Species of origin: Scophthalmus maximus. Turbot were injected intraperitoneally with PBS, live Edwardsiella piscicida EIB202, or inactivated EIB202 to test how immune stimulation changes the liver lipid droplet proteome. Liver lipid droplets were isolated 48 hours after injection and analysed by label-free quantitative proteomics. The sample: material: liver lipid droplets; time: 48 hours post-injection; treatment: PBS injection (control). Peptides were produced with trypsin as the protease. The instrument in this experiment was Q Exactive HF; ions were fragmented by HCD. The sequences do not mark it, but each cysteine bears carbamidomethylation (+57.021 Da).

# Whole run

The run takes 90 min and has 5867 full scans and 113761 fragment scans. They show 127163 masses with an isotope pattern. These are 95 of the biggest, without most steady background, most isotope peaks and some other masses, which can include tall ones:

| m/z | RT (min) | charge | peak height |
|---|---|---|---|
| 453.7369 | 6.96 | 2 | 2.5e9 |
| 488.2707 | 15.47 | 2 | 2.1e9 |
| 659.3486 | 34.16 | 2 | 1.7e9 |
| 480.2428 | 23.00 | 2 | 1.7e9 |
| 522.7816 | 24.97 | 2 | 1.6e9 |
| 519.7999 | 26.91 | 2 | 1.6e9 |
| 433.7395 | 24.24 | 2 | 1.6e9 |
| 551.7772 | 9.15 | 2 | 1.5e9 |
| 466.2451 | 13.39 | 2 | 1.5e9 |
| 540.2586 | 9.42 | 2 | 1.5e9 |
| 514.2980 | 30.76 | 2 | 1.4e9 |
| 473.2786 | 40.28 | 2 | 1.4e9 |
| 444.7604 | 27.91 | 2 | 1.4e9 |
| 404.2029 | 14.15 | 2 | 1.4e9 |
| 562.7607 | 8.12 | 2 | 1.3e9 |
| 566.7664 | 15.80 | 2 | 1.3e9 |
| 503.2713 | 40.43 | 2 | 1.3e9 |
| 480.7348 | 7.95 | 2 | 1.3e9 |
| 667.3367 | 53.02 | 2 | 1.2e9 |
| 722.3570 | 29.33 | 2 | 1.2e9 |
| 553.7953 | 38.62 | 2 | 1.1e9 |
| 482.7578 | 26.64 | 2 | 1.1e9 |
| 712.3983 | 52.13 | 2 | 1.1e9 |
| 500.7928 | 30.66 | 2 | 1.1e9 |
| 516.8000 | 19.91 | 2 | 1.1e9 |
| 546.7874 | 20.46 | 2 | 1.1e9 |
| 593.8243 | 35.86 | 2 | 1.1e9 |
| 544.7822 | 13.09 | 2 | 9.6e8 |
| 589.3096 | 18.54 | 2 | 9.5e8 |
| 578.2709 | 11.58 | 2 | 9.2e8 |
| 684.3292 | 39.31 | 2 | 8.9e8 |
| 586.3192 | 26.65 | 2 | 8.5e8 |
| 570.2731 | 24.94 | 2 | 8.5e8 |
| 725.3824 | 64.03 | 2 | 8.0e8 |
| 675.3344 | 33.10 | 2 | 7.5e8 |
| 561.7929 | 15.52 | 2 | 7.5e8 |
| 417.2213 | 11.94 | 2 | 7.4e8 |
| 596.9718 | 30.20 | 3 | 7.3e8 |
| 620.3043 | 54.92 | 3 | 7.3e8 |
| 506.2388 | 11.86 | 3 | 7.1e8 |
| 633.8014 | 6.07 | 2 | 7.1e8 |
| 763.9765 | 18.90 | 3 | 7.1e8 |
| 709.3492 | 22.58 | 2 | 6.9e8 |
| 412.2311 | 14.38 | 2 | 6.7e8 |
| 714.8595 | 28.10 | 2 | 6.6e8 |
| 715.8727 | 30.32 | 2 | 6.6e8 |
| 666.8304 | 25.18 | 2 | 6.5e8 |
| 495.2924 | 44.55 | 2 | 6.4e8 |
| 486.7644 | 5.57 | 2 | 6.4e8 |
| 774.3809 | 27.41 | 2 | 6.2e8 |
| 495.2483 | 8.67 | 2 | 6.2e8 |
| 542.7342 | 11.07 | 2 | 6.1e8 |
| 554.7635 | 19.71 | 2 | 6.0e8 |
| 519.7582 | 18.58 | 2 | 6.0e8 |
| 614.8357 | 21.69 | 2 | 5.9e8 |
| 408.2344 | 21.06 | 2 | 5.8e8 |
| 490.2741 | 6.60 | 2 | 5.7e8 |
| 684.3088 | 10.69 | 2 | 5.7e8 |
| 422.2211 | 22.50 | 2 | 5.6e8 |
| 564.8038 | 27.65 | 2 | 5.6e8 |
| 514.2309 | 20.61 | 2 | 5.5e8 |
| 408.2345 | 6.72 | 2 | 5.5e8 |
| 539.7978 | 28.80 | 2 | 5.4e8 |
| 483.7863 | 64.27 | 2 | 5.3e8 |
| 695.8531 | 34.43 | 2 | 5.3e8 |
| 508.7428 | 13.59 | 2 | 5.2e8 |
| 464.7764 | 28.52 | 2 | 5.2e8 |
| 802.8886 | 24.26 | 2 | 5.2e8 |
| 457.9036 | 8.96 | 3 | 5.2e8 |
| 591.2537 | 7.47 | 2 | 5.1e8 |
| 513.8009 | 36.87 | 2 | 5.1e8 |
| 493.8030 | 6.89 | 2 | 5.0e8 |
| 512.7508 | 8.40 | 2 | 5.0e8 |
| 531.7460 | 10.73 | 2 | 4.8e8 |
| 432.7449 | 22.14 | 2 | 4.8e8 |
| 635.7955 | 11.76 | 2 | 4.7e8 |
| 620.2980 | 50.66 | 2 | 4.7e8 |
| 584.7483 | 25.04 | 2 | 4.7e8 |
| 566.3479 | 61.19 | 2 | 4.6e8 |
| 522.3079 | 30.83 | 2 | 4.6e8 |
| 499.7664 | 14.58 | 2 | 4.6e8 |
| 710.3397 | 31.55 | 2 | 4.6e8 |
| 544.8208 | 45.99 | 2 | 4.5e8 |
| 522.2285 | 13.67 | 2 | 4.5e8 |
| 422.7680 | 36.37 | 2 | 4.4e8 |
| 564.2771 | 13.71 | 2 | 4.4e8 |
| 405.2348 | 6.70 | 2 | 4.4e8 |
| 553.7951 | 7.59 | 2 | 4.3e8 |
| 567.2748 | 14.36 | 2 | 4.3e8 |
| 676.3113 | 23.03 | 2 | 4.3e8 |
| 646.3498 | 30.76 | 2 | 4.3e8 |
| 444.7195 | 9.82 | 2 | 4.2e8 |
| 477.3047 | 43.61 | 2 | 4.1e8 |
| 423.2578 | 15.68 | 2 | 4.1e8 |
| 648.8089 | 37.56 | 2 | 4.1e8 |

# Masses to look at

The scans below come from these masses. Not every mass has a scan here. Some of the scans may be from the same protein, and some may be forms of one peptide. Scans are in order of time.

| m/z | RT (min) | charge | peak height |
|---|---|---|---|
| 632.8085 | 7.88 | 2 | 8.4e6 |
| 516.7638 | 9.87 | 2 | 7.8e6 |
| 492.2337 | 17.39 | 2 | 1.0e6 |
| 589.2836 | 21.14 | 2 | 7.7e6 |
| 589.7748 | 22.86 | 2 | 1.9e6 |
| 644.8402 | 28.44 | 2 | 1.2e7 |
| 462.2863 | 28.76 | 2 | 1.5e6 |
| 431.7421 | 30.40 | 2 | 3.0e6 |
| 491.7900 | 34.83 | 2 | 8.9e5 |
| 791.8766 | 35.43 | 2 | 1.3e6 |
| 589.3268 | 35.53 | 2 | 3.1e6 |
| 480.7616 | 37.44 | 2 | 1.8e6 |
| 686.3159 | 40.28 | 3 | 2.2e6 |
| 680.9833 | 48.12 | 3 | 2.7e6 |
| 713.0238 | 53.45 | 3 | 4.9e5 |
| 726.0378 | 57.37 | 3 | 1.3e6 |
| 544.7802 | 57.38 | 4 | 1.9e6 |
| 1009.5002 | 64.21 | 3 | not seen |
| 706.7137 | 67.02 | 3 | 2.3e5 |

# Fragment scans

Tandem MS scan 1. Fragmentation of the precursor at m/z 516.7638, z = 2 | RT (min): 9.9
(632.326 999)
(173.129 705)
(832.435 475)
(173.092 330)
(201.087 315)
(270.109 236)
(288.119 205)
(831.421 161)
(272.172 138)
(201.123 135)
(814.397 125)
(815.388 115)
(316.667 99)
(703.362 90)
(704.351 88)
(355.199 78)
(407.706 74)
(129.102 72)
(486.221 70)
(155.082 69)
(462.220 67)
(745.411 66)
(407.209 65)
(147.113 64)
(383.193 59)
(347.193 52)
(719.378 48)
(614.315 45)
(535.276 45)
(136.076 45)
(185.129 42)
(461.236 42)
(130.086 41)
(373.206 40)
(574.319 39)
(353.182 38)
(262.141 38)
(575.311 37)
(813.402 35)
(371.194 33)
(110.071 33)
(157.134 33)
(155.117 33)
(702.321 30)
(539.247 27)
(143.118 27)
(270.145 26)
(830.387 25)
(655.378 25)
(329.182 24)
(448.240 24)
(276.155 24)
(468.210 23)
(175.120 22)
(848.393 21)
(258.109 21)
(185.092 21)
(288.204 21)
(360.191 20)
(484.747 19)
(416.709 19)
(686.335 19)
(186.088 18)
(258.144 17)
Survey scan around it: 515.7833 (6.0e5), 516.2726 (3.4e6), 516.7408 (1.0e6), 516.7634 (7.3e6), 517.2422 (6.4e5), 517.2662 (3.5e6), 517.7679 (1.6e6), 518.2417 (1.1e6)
Potential peptides:
1) AESIPSSVDK - 99%
Explained peaks: 147.11 [y1], 262.14 [y2], 448.24 [y4], 535.28 [y5], 632.33 [y6], 316.67 [y6(2+)], 745.41 [y7], 373.21 [y7(2+)], 832.44 [y8], 201.09 [b2], 288.12 [b3], 129.10 [y1-H2O], 130.09 [y1-NH3], 614.32 [y6-H2O], 270.11 [b3-H2O], 383.19 [b4-H2O], 173.09 [a2], 173.13 [internal-SI-CO], 185.09 [internal-PS], 201.12 [internal-SI], 371.19 [internal-PSSV], 486.22 [internal-PSSVD]

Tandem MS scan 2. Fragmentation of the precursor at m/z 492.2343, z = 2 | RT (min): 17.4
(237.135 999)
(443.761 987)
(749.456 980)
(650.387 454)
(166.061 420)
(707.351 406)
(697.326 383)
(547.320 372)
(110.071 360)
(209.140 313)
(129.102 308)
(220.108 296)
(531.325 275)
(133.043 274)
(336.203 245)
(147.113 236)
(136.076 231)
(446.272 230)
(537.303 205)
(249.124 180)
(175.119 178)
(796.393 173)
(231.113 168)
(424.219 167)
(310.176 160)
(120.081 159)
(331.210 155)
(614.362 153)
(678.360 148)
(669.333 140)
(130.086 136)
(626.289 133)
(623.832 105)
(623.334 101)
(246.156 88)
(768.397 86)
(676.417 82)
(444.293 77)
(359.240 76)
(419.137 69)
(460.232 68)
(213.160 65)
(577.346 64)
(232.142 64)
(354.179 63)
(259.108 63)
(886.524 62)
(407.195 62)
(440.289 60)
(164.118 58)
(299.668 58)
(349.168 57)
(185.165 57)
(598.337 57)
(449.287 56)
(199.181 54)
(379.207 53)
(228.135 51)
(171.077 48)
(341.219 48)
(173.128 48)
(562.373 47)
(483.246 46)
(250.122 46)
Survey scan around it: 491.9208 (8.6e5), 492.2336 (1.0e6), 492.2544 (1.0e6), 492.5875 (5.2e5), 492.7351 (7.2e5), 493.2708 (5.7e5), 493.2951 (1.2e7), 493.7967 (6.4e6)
Potential peptides:
1) EFCTSLAR - 98%
Explained peaks: 175.12 [y1], 246.16 [y2], 359.24 [y3], 446.27 [y4], 547.32 [y5], 707.35 [y6], 354.18 [y6(2+)], 259.11 [b2-H2O], 419.14 [b3-H2O], 249.12 [a2], 120.08 [imm. F], 133.04 [imm. C(cam)]
Further peaks fit a co-eluting peptide: RPGEEGAVM[Oxidation]SLVGR (3+, m/z 491.92): 232.14 [y2], 331.21 [y3], 444.29 [y4], 531.33 [y5], 626.29 [b6], 678.36 [y6], 697.33 [b7], 796.39 [b8]

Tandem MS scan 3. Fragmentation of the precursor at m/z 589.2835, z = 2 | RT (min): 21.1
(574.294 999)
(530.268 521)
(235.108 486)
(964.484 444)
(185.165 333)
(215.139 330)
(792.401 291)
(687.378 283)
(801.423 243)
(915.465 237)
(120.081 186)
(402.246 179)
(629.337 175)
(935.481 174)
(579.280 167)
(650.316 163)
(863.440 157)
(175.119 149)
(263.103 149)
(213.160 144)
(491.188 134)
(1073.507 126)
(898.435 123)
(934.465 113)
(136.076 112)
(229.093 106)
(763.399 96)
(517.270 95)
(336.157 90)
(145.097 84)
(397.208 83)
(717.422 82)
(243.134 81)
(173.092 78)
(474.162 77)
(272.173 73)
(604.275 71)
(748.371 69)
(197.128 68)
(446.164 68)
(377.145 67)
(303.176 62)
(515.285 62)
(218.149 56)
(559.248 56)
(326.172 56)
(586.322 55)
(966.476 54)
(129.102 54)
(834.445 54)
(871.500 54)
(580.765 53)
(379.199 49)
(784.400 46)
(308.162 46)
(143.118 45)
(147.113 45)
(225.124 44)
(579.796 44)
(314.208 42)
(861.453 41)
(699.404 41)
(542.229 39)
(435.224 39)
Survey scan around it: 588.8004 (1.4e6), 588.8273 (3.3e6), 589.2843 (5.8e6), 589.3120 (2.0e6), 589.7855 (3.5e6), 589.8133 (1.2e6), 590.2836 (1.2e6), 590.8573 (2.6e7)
Potential peptides:
1) DFNNIGDVQR - 99%
Explained peaks: 175.12 [y1], 303.18 [y2], 402.25 [y3], 517.27 [y4], 574.29 [y5], 687.38 [y6], 801.42 [y7], 915.47 [y8], 263.10 [b2], 377.15 [b3], 491.19 [b4], 604.28 [b5], 784.40 [y7-NH3], 898.44 [y8-NH3], 474.16 [b4-NH3], 235.11 [a2], 580.77 [p-NH3(2+)], 229.09 [internal-NN], 120.08 [imm. F]
Further peaks fit a co-eluting peptide: EITALAPSTM[Oxidation]K (2+, m/z 589.31): 147.11 [y1], 243.13 [b2], 579.28 [y5], 650.32 [y6], 763.40 [y7], 935.48 [y9]

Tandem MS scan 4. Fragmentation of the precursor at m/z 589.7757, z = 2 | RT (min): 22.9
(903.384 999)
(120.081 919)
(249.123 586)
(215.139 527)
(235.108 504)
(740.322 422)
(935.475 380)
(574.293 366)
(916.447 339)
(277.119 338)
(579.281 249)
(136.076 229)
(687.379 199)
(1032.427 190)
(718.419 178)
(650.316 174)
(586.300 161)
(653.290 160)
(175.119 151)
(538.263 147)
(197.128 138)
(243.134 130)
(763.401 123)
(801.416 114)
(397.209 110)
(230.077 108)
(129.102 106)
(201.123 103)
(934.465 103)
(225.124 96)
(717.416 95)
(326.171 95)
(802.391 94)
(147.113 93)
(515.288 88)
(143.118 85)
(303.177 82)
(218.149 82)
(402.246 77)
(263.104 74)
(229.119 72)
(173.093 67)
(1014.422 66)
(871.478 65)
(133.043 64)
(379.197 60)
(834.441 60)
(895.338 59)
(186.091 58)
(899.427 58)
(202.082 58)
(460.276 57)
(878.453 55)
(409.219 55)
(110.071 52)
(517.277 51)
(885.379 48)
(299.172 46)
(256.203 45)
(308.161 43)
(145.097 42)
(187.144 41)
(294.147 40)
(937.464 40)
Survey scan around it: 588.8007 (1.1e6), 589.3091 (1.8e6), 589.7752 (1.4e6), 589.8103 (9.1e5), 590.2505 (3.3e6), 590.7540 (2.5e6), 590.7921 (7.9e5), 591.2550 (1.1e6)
Relative to scan 3, the neutral mass is about 0.98 Da heavier. Recurring here: that scan's b2, y1, y2, y3, y4, y5, y6 and y7. Moved by the same mass: scan 3's y8 to 916.45.
Potential peptides:
1) DFN[Deamidated]NIGDVQR - 80%
2) DFNN[Deamidated]IGDVQR - 20%
The fragments leave the site open.
Explained peaks for the leading candidate: 175.12 [y1], 303.18 [y2], 402.25 [y3], 517.28 [y4], 574.29 [y5], 687.38 [y6], 801.42 [y7], 916.45 [y8], 263.10 [b2], 899.43 [y8-NH3], 235.11 [a2], 120.08 [imm. F]

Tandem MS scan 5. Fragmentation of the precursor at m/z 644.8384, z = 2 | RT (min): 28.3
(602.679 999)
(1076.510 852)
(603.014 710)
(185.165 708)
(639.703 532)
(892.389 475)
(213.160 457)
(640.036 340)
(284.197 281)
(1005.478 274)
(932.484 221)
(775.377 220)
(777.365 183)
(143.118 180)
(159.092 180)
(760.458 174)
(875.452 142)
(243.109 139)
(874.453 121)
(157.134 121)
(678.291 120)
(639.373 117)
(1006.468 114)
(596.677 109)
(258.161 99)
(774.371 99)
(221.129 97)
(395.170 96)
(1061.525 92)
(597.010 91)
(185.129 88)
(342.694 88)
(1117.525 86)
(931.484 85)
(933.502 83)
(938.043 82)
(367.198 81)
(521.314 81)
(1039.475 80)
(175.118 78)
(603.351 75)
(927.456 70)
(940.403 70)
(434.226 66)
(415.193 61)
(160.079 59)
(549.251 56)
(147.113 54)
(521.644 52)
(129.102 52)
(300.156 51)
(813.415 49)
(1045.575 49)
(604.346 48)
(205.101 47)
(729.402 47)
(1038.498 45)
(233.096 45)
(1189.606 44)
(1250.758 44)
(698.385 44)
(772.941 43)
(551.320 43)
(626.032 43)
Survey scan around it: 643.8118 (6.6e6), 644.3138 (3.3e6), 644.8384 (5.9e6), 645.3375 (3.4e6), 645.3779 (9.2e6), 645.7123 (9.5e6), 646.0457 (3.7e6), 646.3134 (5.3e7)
Potential peptides:
1) VIAIDVEDSEAK - 99%
Explained peaks: 147.11 [y1], 434.23 [y4], 549.25 [y5], 678.29 [y6], 777.37 [y7], 892.39 [y8], 1005.48 [y9], 1076.51 [y10], 1189.61 [y11], 213.16 [b2], 284.20 [b3], 129.10 [y1-H2O], 185.17 [a2], 300.16 [internal-AID]

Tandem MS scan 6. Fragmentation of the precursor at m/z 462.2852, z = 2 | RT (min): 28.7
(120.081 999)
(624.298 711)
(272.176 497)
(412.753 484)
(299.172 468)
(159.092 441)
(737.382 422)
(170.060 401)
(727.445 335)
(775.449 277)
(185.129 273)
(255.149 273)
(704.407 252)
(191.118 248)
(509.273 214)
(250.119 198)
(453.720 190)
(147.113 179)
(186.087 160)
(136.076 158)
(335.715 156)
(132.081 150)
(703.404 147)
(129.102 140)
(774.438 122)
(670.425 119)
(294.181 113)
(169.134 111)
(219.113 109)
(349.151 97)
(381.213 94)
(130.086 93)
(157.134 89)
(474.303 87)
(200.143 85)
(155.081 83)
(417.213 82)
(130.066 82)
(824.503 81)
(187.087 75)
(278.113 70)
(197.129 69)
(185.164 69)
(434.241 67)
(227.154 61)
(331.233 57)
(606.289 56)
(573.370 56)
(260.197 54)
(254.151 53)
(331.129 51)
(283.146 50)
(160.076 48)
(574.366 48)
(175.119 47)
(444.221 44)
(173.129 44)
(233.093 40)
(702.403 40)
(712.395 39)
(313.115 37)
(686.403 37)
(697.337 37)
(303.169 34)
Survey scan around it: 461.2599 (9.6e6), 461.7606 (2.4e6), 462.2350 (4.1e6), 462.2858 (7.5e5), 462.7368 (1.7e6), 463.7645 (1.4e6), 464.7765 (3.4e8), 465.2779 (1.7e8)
Potential peptides:
1) VPGPVVSLR - 99%
Explained peaks: 175.12 [y1], 474.30 [y4], 573.37 [y5], 670.43 [y6], 335.72 [y6(2+)], 727.45 [y7], 824.50 [y8], 412.75 [y8(2+)], 197.13 [b2], 254.15 [b3], 169.13 [a2]

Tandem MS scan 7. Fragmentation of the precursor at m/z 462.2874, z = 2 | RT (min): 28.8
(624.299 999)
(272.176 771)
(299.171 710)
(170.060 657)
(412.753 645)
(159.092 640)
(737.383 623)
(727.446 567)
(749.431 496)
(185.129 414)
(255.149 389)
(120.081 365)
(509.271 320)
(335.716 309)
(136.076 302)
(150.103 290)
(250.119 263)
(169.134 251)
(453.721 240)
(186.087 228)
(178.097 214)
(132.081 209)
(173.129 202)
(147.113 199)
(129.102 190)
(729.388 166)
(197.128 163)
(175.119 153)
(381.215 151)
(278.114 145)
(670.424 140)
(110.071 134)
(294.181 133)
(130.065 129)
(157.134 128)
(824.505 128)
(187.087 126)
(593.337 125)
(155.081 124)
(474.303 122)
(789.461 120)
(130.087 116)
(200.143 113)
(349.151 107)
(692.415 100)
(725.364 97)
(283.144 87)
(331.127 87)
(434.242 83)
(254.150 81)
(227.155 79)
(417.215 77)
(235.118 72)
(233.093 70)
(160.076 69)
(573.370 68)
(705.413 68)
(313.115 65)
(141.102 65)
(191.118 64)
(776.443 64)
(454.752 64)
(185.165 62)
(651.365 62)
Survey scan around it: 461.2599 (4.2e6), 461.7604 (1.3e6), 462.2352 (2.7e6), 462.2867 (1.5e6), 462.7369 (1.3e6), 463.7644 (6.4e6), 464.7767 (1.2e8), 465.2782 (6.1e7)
Same precursor as scan 6 and at about the same time. Shared peaks include that scan's y1, y4, y5, y6, y6(2+), y7, y8 and y8(2+).
Potential peptides:
1) VPGPVVSLR - 99%
Explained peaks: 175.12 [y1], 474.30 [y4], 573.37 [y5], 670.42 [y6], 335.72 [y6(2+)], 727.45 [y7], 824.51 [y8], 412.75 [y8(2+)], 197.13 [b2], 254.15 [b3], 169.13 [a2]

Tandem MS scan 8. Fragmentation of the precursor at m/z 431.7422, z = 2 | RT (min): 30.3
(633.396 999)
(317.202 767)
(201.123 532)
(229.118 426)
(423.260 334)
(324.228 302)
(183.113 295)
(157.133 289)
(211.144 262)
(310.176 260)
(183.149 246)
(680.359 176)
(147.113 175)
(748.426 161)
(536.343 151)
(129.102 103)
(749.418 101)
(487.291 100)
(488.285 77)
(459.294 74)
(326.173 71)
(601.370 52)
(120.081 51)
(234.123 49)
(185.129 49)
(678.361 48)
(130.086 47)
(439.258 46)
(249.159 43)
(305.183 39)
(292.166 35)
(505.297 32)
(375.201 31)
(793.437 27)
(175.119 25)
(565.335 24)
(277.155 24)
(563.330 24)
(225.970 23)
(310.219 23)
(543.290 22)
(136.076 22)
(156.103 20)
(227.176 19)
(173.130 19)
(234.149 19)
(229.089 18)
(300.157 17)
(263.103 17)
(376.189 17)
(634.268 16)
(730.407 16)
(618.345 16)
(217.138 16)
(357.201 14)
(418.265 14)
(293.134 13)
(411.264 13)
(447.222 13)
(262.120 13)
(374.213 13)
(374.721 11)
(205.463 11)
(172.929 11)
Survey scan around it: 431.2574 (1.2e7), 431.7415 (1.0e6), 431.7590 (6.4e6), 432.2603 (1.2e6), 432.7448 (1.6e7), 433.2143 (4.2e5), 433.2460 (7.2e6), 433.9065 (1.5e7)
Potential peptides:
1) NFLLAER - 50%
Explained peaks: 175.12 [y1], 601.37 [y5], 748.43 [y6], 374.72 [y6(2+)], 262.12 [b2], 375.20 [b3], 488.29 [b4], 234.12 [a2], 120.08 [imm. F]

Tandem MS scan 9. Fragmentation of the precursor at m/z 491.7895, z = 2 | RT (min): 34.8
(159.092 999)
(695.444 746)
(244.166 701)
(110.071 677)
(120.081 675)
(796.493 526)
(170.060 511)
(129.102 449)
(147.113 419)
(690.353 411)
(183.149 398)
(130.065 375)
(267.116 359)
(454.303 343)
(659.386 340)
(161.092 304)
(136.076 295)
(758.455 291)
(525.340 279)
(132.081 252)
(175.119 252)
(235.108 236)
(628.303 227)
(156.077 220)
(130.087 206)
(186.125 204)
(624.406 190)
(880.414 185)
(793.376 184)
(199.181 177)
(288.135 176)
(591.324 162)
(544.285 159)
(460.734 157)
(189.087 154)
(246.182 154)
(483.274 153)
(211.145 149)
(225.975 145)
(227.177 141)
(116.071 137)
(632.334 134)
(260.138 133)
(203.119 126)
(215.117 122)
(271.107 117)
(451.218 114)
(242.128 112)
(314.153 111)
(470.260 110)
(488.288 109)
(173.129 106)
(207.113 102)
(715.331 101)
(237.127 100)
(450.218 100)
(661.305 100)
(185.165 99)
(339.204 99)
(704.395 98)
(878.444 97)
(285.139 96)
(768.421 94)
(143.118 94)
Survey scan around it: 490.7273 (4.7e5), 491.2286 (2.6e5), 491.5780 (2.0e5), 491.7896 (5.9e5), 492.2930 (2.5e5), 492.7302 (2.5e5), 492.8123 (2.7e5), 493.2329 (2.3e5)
Potential peptides:
1) WTAVAPLPK - 99%
Explained peaks: 147.11 [y1], 244.17 [y2], 454.30 [y4], 525.34 [y5], 624.41 [y6], 695.44 [y7], 796.49 [y8], 288.14 [b2], 129.10 [y1-H2O], 130.09 [y1-NH3], 260.14 [a2], 483.27 [p-NH3(2+)], 339.20 [internal-AVAP], 159.09 [imm. W]

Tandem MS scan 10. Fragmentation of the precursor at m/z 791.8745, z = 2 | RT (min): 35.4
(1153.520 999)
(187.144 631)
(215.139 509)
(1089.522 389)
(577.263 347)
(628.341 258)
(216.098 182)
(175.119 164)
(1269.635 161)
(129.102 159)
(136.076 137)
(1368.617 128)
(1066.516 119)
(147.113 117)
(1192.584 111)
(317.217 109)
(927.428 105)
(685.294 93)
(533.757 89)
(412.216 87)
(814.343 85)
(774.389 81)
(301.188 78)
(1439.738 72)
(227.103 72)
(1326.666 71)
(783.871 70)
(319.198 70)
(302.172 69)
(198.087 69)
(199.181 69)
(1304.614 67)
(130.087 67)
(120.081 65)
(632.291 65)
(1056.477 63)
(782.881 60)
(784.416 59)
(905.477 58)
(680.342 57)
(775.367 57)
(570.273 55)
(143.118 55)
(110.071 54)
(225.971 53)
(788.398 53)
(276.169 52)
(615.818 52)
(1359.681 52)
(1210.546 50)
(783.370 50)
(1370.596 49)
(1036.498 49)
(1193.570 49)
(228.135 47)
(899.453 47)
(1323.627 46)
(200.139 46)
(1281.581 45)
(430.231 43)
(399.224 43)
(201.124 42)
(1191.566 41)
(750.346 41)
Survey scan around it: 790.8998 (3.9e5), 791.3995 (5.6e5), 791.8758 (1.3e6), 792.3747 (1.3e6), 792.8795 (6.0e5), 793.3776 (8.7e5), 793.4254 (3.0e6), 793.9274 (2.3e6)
Potential peptides:
1) TLSQPELEDM[Oxidation]FTR - 99%
Explained peaks: 175.12 [y1], 276.17 [y2], 570.27 [y4], 685.29 [y5], 814.34 [y6], 927.43 [y7], 1056.48 [y8], 1153.52 [y9], 577.26 [y9(2+)], 1281.58 [y10], 1368.62 [y11], 215.14 [b2], 302.17 [b3], 430.23 [b4], 750.35 [y6-CH4SO], 1089.52 [y9-CH4SO], 632.29 [y10-H2O(2+)], 1304.61 [y11-CH4SO], 412.22 [b4-H2O], 187.14 [a2], 782.88 [p-H2O(2+)], 783.37 [p-NH3(2+)], 198.09 [internal-SQ-H2O], 201.12 [internal-LS], 216.10 [internal-SQ], 227.10 [internal-PE], 120.08 [imm. F], 783.87 [p-NH3(2+) M+1]

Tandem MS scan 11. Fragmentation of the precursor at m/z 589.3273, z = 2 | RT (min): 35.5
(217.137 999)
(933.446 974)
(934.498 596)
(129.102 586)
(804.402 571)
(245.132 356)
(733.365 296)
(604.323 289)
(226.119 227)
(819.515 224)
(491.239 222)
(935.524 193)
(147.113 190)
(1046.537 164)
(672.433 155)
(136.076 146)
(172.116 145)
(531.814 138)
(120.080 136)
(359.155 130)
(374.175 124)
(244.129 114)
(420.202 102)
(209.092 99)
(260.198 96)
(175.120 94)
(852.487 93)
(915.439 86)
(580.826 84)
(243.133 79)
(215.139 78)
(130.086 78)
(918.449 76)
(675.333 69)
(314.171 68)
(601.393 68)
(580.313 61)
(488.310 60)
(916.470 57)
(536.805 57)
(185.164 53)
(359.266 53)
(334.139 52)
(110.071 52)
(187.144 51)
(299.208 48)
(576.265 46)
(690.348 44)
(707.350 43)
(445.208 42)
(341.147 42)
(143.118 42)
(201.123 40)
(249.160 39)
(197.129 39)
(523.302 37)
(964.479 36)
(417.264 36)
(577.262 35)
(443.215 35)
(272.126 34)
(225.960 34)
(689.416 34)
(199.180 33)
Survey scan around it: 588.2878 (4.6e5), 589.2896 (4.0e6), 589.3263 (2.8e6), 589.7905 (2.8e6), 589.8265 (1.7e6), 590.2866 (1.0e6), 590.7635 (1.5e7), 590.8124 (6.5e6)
Potential peptides:
1) DKDFAIEVIK - 99%
Explained peaks: 147.11 [y1], 260.20 [y2], 359.27 [y3], 488.31 [y4], 601.39 [y5], 672.43 [y6], 531.81 [y9(2+)], 244.13 [b2], 359.16 [b3], 577.26 [b5], 690.35 [b6], 918.45 [b8], 129.10 [y1-H2O], 130.09 [y1-NH3], 523.30 [y9-NH3(2+)], 226.12 [b2-H2O], 341.15 [b3-H2O], 120.08 [imm. F]

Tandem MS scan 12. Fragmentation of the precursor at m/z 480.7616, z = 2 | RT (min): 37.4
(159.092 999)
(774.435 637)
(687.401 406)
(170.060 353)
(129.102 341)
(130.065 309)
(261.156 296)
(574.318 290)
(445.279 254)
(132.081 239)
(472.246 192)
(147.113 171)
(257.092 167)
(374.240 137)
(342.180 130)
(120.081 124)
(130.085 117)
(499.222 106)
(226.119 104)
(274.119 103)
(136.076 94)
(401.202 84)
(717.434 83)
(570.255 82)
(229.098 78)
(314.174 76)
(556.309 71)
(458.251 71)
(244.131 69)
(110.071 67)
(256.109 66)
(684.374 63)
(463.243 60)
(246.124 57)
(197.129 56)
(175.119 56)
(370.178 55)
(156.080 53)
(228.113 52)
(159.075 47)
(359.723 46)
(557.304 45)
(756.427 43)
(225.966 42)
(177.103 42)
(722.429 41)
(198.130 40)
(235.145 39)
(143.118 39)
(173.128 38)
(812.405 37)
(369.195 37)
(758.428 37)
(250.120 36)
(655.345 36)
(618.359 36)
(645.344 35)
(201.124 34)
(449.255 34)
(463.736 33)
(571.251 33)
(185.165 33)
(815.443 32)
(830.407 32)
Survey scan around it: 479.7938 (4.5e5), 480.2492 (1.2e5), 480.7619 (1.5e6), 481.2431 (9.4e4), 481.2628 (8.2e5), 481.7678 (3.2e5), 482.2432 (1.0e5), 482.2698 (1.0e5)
Potential peptides:
1) WSLEALNK - 99%
Explained peaks: 147.11 [y1], 261.16 [y2], 374.24 [y3], 445.28 [y4], 574.32 [y5], 687.40 [y6], 774.44 [y7], 274.12 [b2], 129.10 [y1-H2O], 130.09 [y1-NH3], 244.13 [y2-NH3], 556.31 [y5-H2O], 756.43 [y7-H2O], 256.11 [b2-H2O], 369.20 [b3-H2O], 246.12 [a2], 472.25 [p-NH3(2+)], 173.13 [internal-SL-CO], 201.12 [internal-SL], 314.17 [internal-LEA], 401.20 [internal-SLEA], 159.09 [imm. W]

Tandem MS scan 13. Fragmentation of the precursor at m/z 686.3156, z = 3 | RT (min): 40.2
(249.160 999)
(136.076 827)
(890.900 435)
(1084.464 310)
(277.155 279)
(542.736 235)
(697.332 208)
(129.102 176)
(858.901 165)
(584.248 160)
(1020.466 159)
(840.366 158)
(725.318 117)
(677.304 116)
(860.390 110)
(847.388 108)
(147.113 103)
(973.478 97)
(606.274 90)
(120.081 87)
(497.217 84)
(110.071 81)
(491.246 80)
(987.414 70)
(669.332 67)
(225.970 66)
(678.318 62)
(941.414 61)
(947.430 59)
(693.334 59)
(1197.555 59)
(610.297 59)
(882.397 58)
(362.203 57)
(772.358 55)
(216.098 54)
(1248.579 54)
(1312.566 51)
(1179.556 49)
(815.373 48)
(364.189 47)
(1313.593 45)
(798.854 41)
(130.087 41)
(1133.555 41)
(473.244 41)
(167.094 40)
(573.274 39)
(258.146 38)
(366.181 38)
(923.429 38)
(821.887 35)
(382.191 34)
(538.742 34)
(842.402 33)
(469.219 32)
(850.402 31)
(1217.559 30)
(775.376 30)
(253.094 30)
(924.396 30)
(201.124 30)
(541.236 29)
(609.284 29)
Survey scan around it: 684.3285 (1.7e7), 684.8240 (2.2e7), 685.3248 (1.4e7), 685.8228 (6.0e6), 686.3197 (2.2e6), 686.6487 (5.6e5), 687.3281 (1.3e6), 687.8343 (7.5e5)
Potential peptides:
1) YISPFHDIPM[Oxidation]YADESQK - 99%
Explained peaks: 147.11 [y1], 362.20 [y3], 491.25 [y4], 606.27 [y5], 677.30 [y6], 840.37 [y7], 987.41 [y8], 1084.46 [y9], 542.74 [y9(2+)], 1197.56 [y10], 1312.57 [y11], 725.32 [y12(2+)], 798.85 [y13(2+)], 847.39 [y14(2+)], 890.90 [y15(2+)], 947.43 [y16(2+)], 277.16 [b2], 364.19 [b3], 860.39 [b7], 973.48 [b8], 1217.56 [b10], 609.28 [b10(2+)], 129.10 [y1-H2O], 130.09 [y1-NH3], 258.15 [y2-NH3], 473.24 [y4-H2O], 1020.47 [y9-CH4SO], 1133.56 [y10-CH4SO], 1179.56 [y10-H2O], 1248.58 [y11-CH4SO], 858.90 [y15-CH4SO(2+)], 882.40 [y15-NH3(2+)], 249.16 [a2], 201.12 [internal-IS], 216.10 [internal-SQ], 253.09 [internal-HD], 469.22 [internal-SPFH], 497.22 [internal-PFHD], 610.30 [internal-PFHDI], 110.07 [imm. H], 120.08 [imm. F], 136.08 [imm. Y]

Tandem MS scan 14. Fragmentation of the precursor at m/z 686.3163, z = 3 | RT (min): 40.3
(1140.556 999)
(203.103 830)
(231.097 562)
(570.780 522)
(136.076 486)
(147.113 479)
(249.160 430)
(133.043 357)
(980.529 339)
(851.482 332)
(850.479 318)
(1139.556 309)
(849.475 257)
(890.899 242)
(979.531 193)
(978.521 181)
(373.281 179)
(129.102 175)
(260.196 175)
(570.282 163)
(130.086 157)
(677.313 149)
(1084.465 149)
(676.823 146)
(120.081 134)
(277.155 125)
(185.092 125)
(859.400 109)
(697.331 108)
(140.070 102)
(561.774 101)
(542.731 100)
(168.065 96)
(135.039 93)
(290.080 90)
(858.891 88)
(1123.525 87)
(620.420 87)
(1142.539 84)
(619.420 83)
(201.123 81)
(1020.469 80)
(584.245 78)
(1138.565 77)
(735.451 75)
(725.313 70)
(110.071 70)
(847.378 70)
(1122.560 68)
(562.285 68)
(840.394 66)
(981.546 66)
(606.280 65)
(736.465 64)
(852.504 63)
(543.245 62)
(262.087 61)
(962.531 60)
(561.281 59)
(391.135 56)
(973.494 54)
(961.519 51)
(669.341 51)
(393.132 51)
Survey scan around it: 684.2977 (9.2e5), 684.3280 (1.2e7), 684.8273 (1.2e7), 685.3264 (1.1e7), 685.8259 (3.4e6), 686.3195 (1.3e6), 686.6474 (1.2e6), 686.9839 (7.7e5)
The same precursor as scan 13 and at about the same time. Shared peaks include scan 13's y1, y5, y6, y9, y9(2+), y12(2+), y14(2+) and y15(2+).
Potential peptides:
1) YISPFHDIPM[Oxidation]YADESQK - 90%
Explained peaks: 147.11 [y1], 606.28 [y5], 677.31 [y6], 1084.47 [y9], 542.73 [y9(2+)], 725.31 [y12(2+)], 847.38 [y14(2+)], 890.90 [y15(2+)], 277.16 [b2], 973.49 [b8], 129.10 [y1-H2O], 130.09 [y1-NH3], 1020.47 [y9-CH4SO], 249.16 [a2], 110.07 [imm. H], 120.08 [imm. F], 136.08 [imm. Y]

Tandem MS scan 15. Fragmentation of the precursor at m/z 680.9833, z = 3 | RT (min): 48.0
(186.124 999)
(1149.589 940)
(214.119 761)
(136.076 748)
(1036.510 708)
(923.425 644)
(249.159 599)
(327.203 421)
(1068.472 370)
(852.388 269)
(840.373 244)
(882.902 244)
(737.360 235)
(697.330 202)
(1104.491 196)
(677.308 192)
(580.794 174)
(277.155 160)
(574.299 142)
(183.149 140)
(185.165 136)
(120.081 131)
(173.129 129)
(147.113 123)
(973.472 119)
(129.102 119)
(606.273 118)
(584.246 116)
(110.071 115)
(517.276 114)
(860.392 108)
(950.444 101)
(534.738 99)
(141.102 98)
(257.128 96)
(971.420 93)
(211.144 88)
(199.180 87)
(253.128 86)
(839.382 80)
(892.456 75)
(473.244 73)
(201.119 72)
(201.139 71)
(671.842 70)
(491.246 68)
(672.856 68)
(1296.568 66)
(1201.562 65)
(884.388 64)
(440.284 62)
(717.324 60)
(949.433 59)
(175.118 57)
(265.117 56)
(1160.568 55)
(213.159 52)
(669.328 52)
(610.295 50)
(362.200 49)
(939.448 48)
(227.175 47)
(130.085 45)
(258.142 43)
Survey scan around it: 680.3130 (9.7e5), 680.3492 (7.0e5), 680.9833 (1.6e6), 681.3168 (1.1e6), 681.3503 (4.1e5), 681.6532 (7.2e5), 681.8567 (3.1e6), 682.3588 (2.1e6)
Relative to scan 13, this peptide measures about 16.00 Da lighter. The peaks in common include scan 13's b7, b8, y1, y3, y4, y5, y6 and y7. Moved by the same mass, divided by the ion's charge: that scan's b10 to 1201.56, y8 to 971.42, y9 to 1068.47, y9(2+) to 534.74, y11 to 1296.57.
Potential peptides:
1) YISPFHDIPMYADESQK - 99%
Explained peaks: 147.11 [y1], 362.20 [y3], 491.25 [y4], 606.27 [y5], 677.31 [y6], 840.37 [y7], 971.42 [y8], 1068.47 [y9], 534.74 [y9(2+)], 1296.57 [y11], 717.32 [y12(2+)], 839.38 [y14(2+)], 882.90 [y15(2+)], 939.45 [y16(2+)], 277.16 [b2], 860.39 [b7], 973.47 [b8], 1201.56 [b10], 129.10 [y1-H2O], 130.09 [y1-NH3], 258.14 [y2-NH3], 473.24 [y4-H2O], 249.16 [a2], 610.30 [internal-PFHDI], 110.07 [imm. H], 120.08 [imm. F], 136.08 [imm. Y]

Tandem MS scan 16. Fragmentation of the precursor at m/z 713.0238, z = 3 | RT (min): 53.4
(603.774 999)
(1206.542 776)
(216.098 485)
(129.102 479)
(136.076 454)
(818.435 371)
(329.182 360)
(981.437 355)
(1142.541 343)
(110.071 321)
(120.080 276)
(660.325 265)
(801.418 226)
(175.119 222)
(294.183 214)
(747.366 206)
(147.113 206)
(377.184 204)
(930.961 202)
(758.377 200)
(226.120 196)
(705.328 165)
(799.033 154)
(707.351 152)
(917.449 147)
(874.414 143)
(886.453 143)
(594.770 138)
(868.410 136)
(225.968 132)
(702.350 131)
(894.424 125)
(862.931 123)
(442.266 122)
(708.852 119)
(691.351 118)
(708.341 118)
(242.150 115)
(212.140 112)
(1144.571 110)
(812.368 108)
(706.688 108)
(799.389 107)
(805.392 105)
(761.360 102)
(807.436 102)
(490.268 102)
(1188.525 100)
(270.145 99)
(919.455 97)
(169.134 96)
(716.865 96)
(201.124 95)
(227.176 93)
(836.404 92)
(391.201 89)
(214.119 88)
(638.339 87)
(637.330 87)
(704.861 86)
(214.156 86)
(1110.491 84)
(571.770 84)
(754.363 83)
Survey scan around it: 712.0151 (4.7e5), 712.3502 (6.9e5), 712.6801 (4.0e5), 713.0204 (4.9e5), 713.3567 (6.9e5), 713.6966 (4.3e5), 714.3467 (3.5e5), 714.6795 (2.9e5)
Potential peptides:
1) TNLIVNYLPQSM[Oxidation]SQDELR - 99%
Explained peaks: 175.12 [y1], 660.33 [y5], 747.37 [y6], 981.44 [y8], 1206.54 [y10], 603.77 [y10(2+)], 216.10 [b2], 329.18 [b3], 442.27 [b4], 818.44 [b7], 1142.54 [y10-CH4SO], 1188.53 [y10-H2O], 594.77 [y10-H2O(2+)], 801.42 [b7-NH3], 707.35 [p-NH3(3+)], 214.12 [internal-VN], 226.12 [internal-PQ], 227.18 [internal-LI], 377.18 [internal-VNY], 391.20 [internal-NYL], 490.27 [internal-IVNY], 136.08 [imm. Y]

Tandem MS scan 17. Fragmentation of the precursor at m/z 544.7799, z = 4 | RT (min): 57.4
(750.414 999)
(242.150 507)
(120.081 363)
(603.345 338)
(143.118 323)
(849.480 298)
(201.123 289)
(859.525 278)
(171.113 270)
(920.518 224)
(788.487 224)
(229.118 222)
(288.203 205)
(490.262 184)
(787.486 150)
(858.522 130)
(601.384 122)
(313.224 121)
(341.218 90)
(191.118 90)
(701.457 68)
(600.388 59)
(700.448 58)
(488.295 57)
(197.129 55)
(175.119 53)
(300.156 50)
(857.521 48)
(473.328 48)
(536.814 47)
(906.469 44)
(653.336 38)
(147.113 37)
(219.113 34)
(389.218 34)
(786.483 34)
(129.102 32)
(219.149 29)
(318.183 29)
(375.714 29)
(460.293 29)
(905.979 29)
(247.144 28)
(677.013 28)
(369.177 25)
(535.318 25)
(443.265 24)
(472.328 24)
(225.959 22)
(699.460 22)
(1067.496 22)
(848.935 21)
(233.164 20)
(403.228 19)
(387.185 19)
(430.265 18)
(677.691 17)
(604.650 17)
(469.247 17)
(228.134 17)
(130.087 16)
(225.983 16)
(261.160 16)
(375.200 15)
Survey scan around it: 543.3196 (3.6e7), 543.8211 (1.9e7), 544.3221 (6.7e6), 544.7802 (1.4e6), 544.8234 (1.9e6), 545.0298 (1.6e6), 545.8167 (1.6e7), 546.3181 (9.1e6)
Potential peptides:
1) FAFNDEFKDKDFAIEVIK - 90%
Explained peaks: 147.11 [y1], 601.38 [y5], 848.94 [y14(2+)], 905.98 [y15(2+)], 653.34 [y16(3+)], 677.01 [y17(3+)], 219.11 [b2], 129.10 [y1-H2O], 130.09 [y1-NH3], 191.12 [a2], 120.08 [imm. F]
Further peaks fit a co-eluting peptide: DLASVQALLR (2+, m/z 543.32): 175.12 [y1], 229.12 [b2], 288.20 [y2], 300.16 [b3], 387.19 [b4], 786.48 [y7], 857.52 [y8]

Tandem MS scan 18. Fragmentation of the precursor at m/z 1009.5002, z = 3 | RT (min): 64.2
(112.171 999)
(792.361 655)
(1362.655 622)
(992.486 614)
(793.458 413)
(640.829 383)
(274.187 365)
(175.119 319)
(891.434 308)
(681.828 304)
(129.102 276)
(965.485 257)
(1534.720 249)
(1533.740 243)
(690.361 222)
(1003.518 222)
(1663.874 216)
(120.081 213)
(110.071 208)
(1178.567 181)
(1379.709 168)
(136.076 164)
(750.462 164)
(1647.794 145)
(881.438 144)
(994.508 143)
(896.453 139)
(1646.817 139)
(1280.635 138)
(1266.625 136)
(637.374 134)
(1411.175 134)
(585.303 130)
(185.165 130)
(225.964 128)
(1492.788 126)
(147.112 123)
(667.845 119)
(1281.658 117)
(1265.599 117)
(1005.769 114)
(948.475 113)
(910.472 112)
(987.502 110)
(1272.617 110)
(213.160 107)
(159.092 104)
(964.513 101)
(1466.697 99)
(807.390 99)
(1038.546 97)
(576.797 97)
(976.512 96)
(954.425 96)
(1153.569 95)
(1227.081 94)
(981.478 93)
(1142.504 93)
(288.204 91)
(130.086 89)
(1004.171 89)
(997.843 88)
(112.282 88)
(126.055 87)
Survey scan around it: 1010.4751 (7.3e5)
Potential peptides:
1) SSLVHLLCQNQVLGN[Deamidated]PSWTVGCSVDVR - 70%
2) SSLVHLLCQNQVLGNPSWTVGCSVDVR isolated at M+1 - 25%
A deamidated peptide is hard to tell from a heavier isotope of the unmodified one.
Explained peaks for the leading candidate: 175.12 [y1], 274.19 [y2], 792.36 [y7], 891.43 [y8], 992.49 [y9], 1178.57 [y10], 1265.60 [y11], 1362.66 [y12], 681.83 [y12(2+)], 1534.72 [y14], 1647.79 [y15], 637.37 [b6], 750.46 [b7], 910.47 [b8], 1038.55 [b9], 576.80 [b10(2+)], 1280.64 [b11], 640.83 [b11(2+)], 1379.71 [b12], 690.36 [b12(2+)], 1492.79 [b13], 881.44 [b16(2+)], 1646.82 [b15-H2O], 185.17 [internal-LV-CO], 213.16 [internal-LV], 110.07 [imm. H], 159.09 [imm. W]

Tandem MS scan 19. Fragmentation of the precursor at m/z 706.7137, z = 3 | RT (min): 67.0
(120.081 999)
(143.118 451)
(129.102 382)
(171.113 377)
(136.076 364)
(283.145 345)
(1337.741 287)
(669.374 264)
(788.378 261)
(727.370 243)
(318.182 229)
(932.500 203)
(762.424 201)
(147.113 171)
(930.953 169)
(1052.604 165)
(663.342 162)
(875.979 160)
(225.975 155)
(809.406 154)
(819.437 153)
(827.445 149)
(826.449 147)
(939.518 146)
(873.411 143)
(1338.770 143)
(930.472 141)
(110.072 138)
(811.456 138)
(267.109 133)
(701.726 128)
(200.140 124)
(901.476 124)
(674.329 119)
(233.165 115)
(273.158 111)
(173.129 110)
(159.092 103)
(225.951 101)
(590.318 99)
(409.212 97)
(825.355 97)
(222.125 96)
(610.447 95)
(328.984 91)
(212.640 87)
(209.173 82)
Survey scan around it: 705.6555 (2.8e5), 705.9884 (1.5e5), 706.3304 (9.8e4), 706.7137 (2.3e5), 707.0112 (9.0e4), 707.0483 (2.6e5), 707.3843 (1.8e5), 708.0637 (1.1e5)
Potential peptides:
1) AVFYNSVN[Deamidated]GIILVHDLTNK - 95%
Explained peaks: 147.11 [y1], 590.32 [y5], 727.37 [y6], 826.45 [y7], 939.52 [y8], 1052.60 [y9], 1337.74 [y12], 669.37 [y12(2+)], 762.42 [y14(2+)], 819.44 [y15(2+)], 171.11 [b2], 318.18 [b3], 129.10 [y1-H2O], 809.41 [y7-NH3], 143.12 [a2], 110.07 [imm. H], 120.08 [imm. F], 136.08 [imm. Y], 827.45 [y7 M+1]

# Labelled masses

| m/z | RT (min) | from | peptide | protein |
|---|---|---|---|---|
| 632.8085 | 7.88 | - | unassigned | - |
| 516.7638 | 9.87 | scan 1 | AESIPSSVDK | ppa1b |
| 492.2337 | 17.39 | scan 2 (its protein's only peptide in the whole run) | EFCTSLAR | pigr (rests on one peptide) |
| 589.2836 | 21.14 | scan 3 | DFNNIGDVQR | ppa1b |
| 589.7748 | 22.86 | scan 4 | DFN[Deamidated]NIGDVQR (site uncertain) | ppa1b |
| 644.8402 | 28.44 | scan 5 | VIAIDVEDSEAK | ppa1b |
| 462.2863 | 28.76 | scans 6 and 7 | VPGPVVSLR | FRRS1 |
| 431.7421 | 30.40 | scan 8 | NFLLAER (only a guess) | - |
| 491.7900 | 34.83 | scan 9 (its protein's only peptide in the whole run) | WTAVAPLPK | KBTBD11 (rests on one peptide) |
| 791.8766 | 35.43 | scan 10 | TLSQPELEDM[Oxidation]FTR | ELAV-like protein (A0A6A4TAV7) |
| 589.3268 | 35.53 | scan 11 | DKDFAIEVIK | ppa1b |
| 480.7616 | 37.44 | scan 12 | WSLEALNK | RABL3 |
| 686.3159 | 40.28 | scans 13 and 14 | YISPFHDIPM[Oxidation]YADESQK | ppa1b |
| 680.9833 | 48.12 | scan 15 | YISPFHDIPMYADESQK | ppa1b |
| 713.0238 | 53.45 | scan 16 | TNLIVNYLPQSM[Oxidation]SQDELR | ELAV-like protein (A0A6A4TAV7) |
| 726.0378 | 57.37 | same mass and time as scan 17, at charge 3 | FAFNDEFKDKDFAIEVIK | ppa1b |
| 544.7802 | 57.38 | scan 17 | FAFNDEFKDKDFAIEVIK | ppa1b |
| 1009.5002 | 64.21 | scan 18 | SSLVHLLCQNQVLGN[Deamidated]PSWTVGCSVDVR (uncertain) | RABL3 |
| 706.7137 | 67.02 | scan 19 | AVFYNSVN[Deamidated]GIILVHDLTNK | RABL3 |

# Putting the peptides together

- Scans 1, 3, 4, 5, 11, 13, 14, 15 and 17: 6 peptides of inorganic diphosphatase (ppa1b, A0A8D3E312). These scans cover residues 28-44, 158-179, 206-223 and 275-284 of its 291 residues.
- Scans 10 and 16: 2 peptides of ELAV-like protein (F2P81_005080, A0A6A4TAV7). These scans cover residues 150-167 and 246-258 of its 454 residues.
- Scans 12, 18 and 19: 3 peptides of Rab-like protein 3 (RABL3, A0A8D2ZL04). These scans cover residues 20-46, 82-100 and 109-116 of its 293 residues.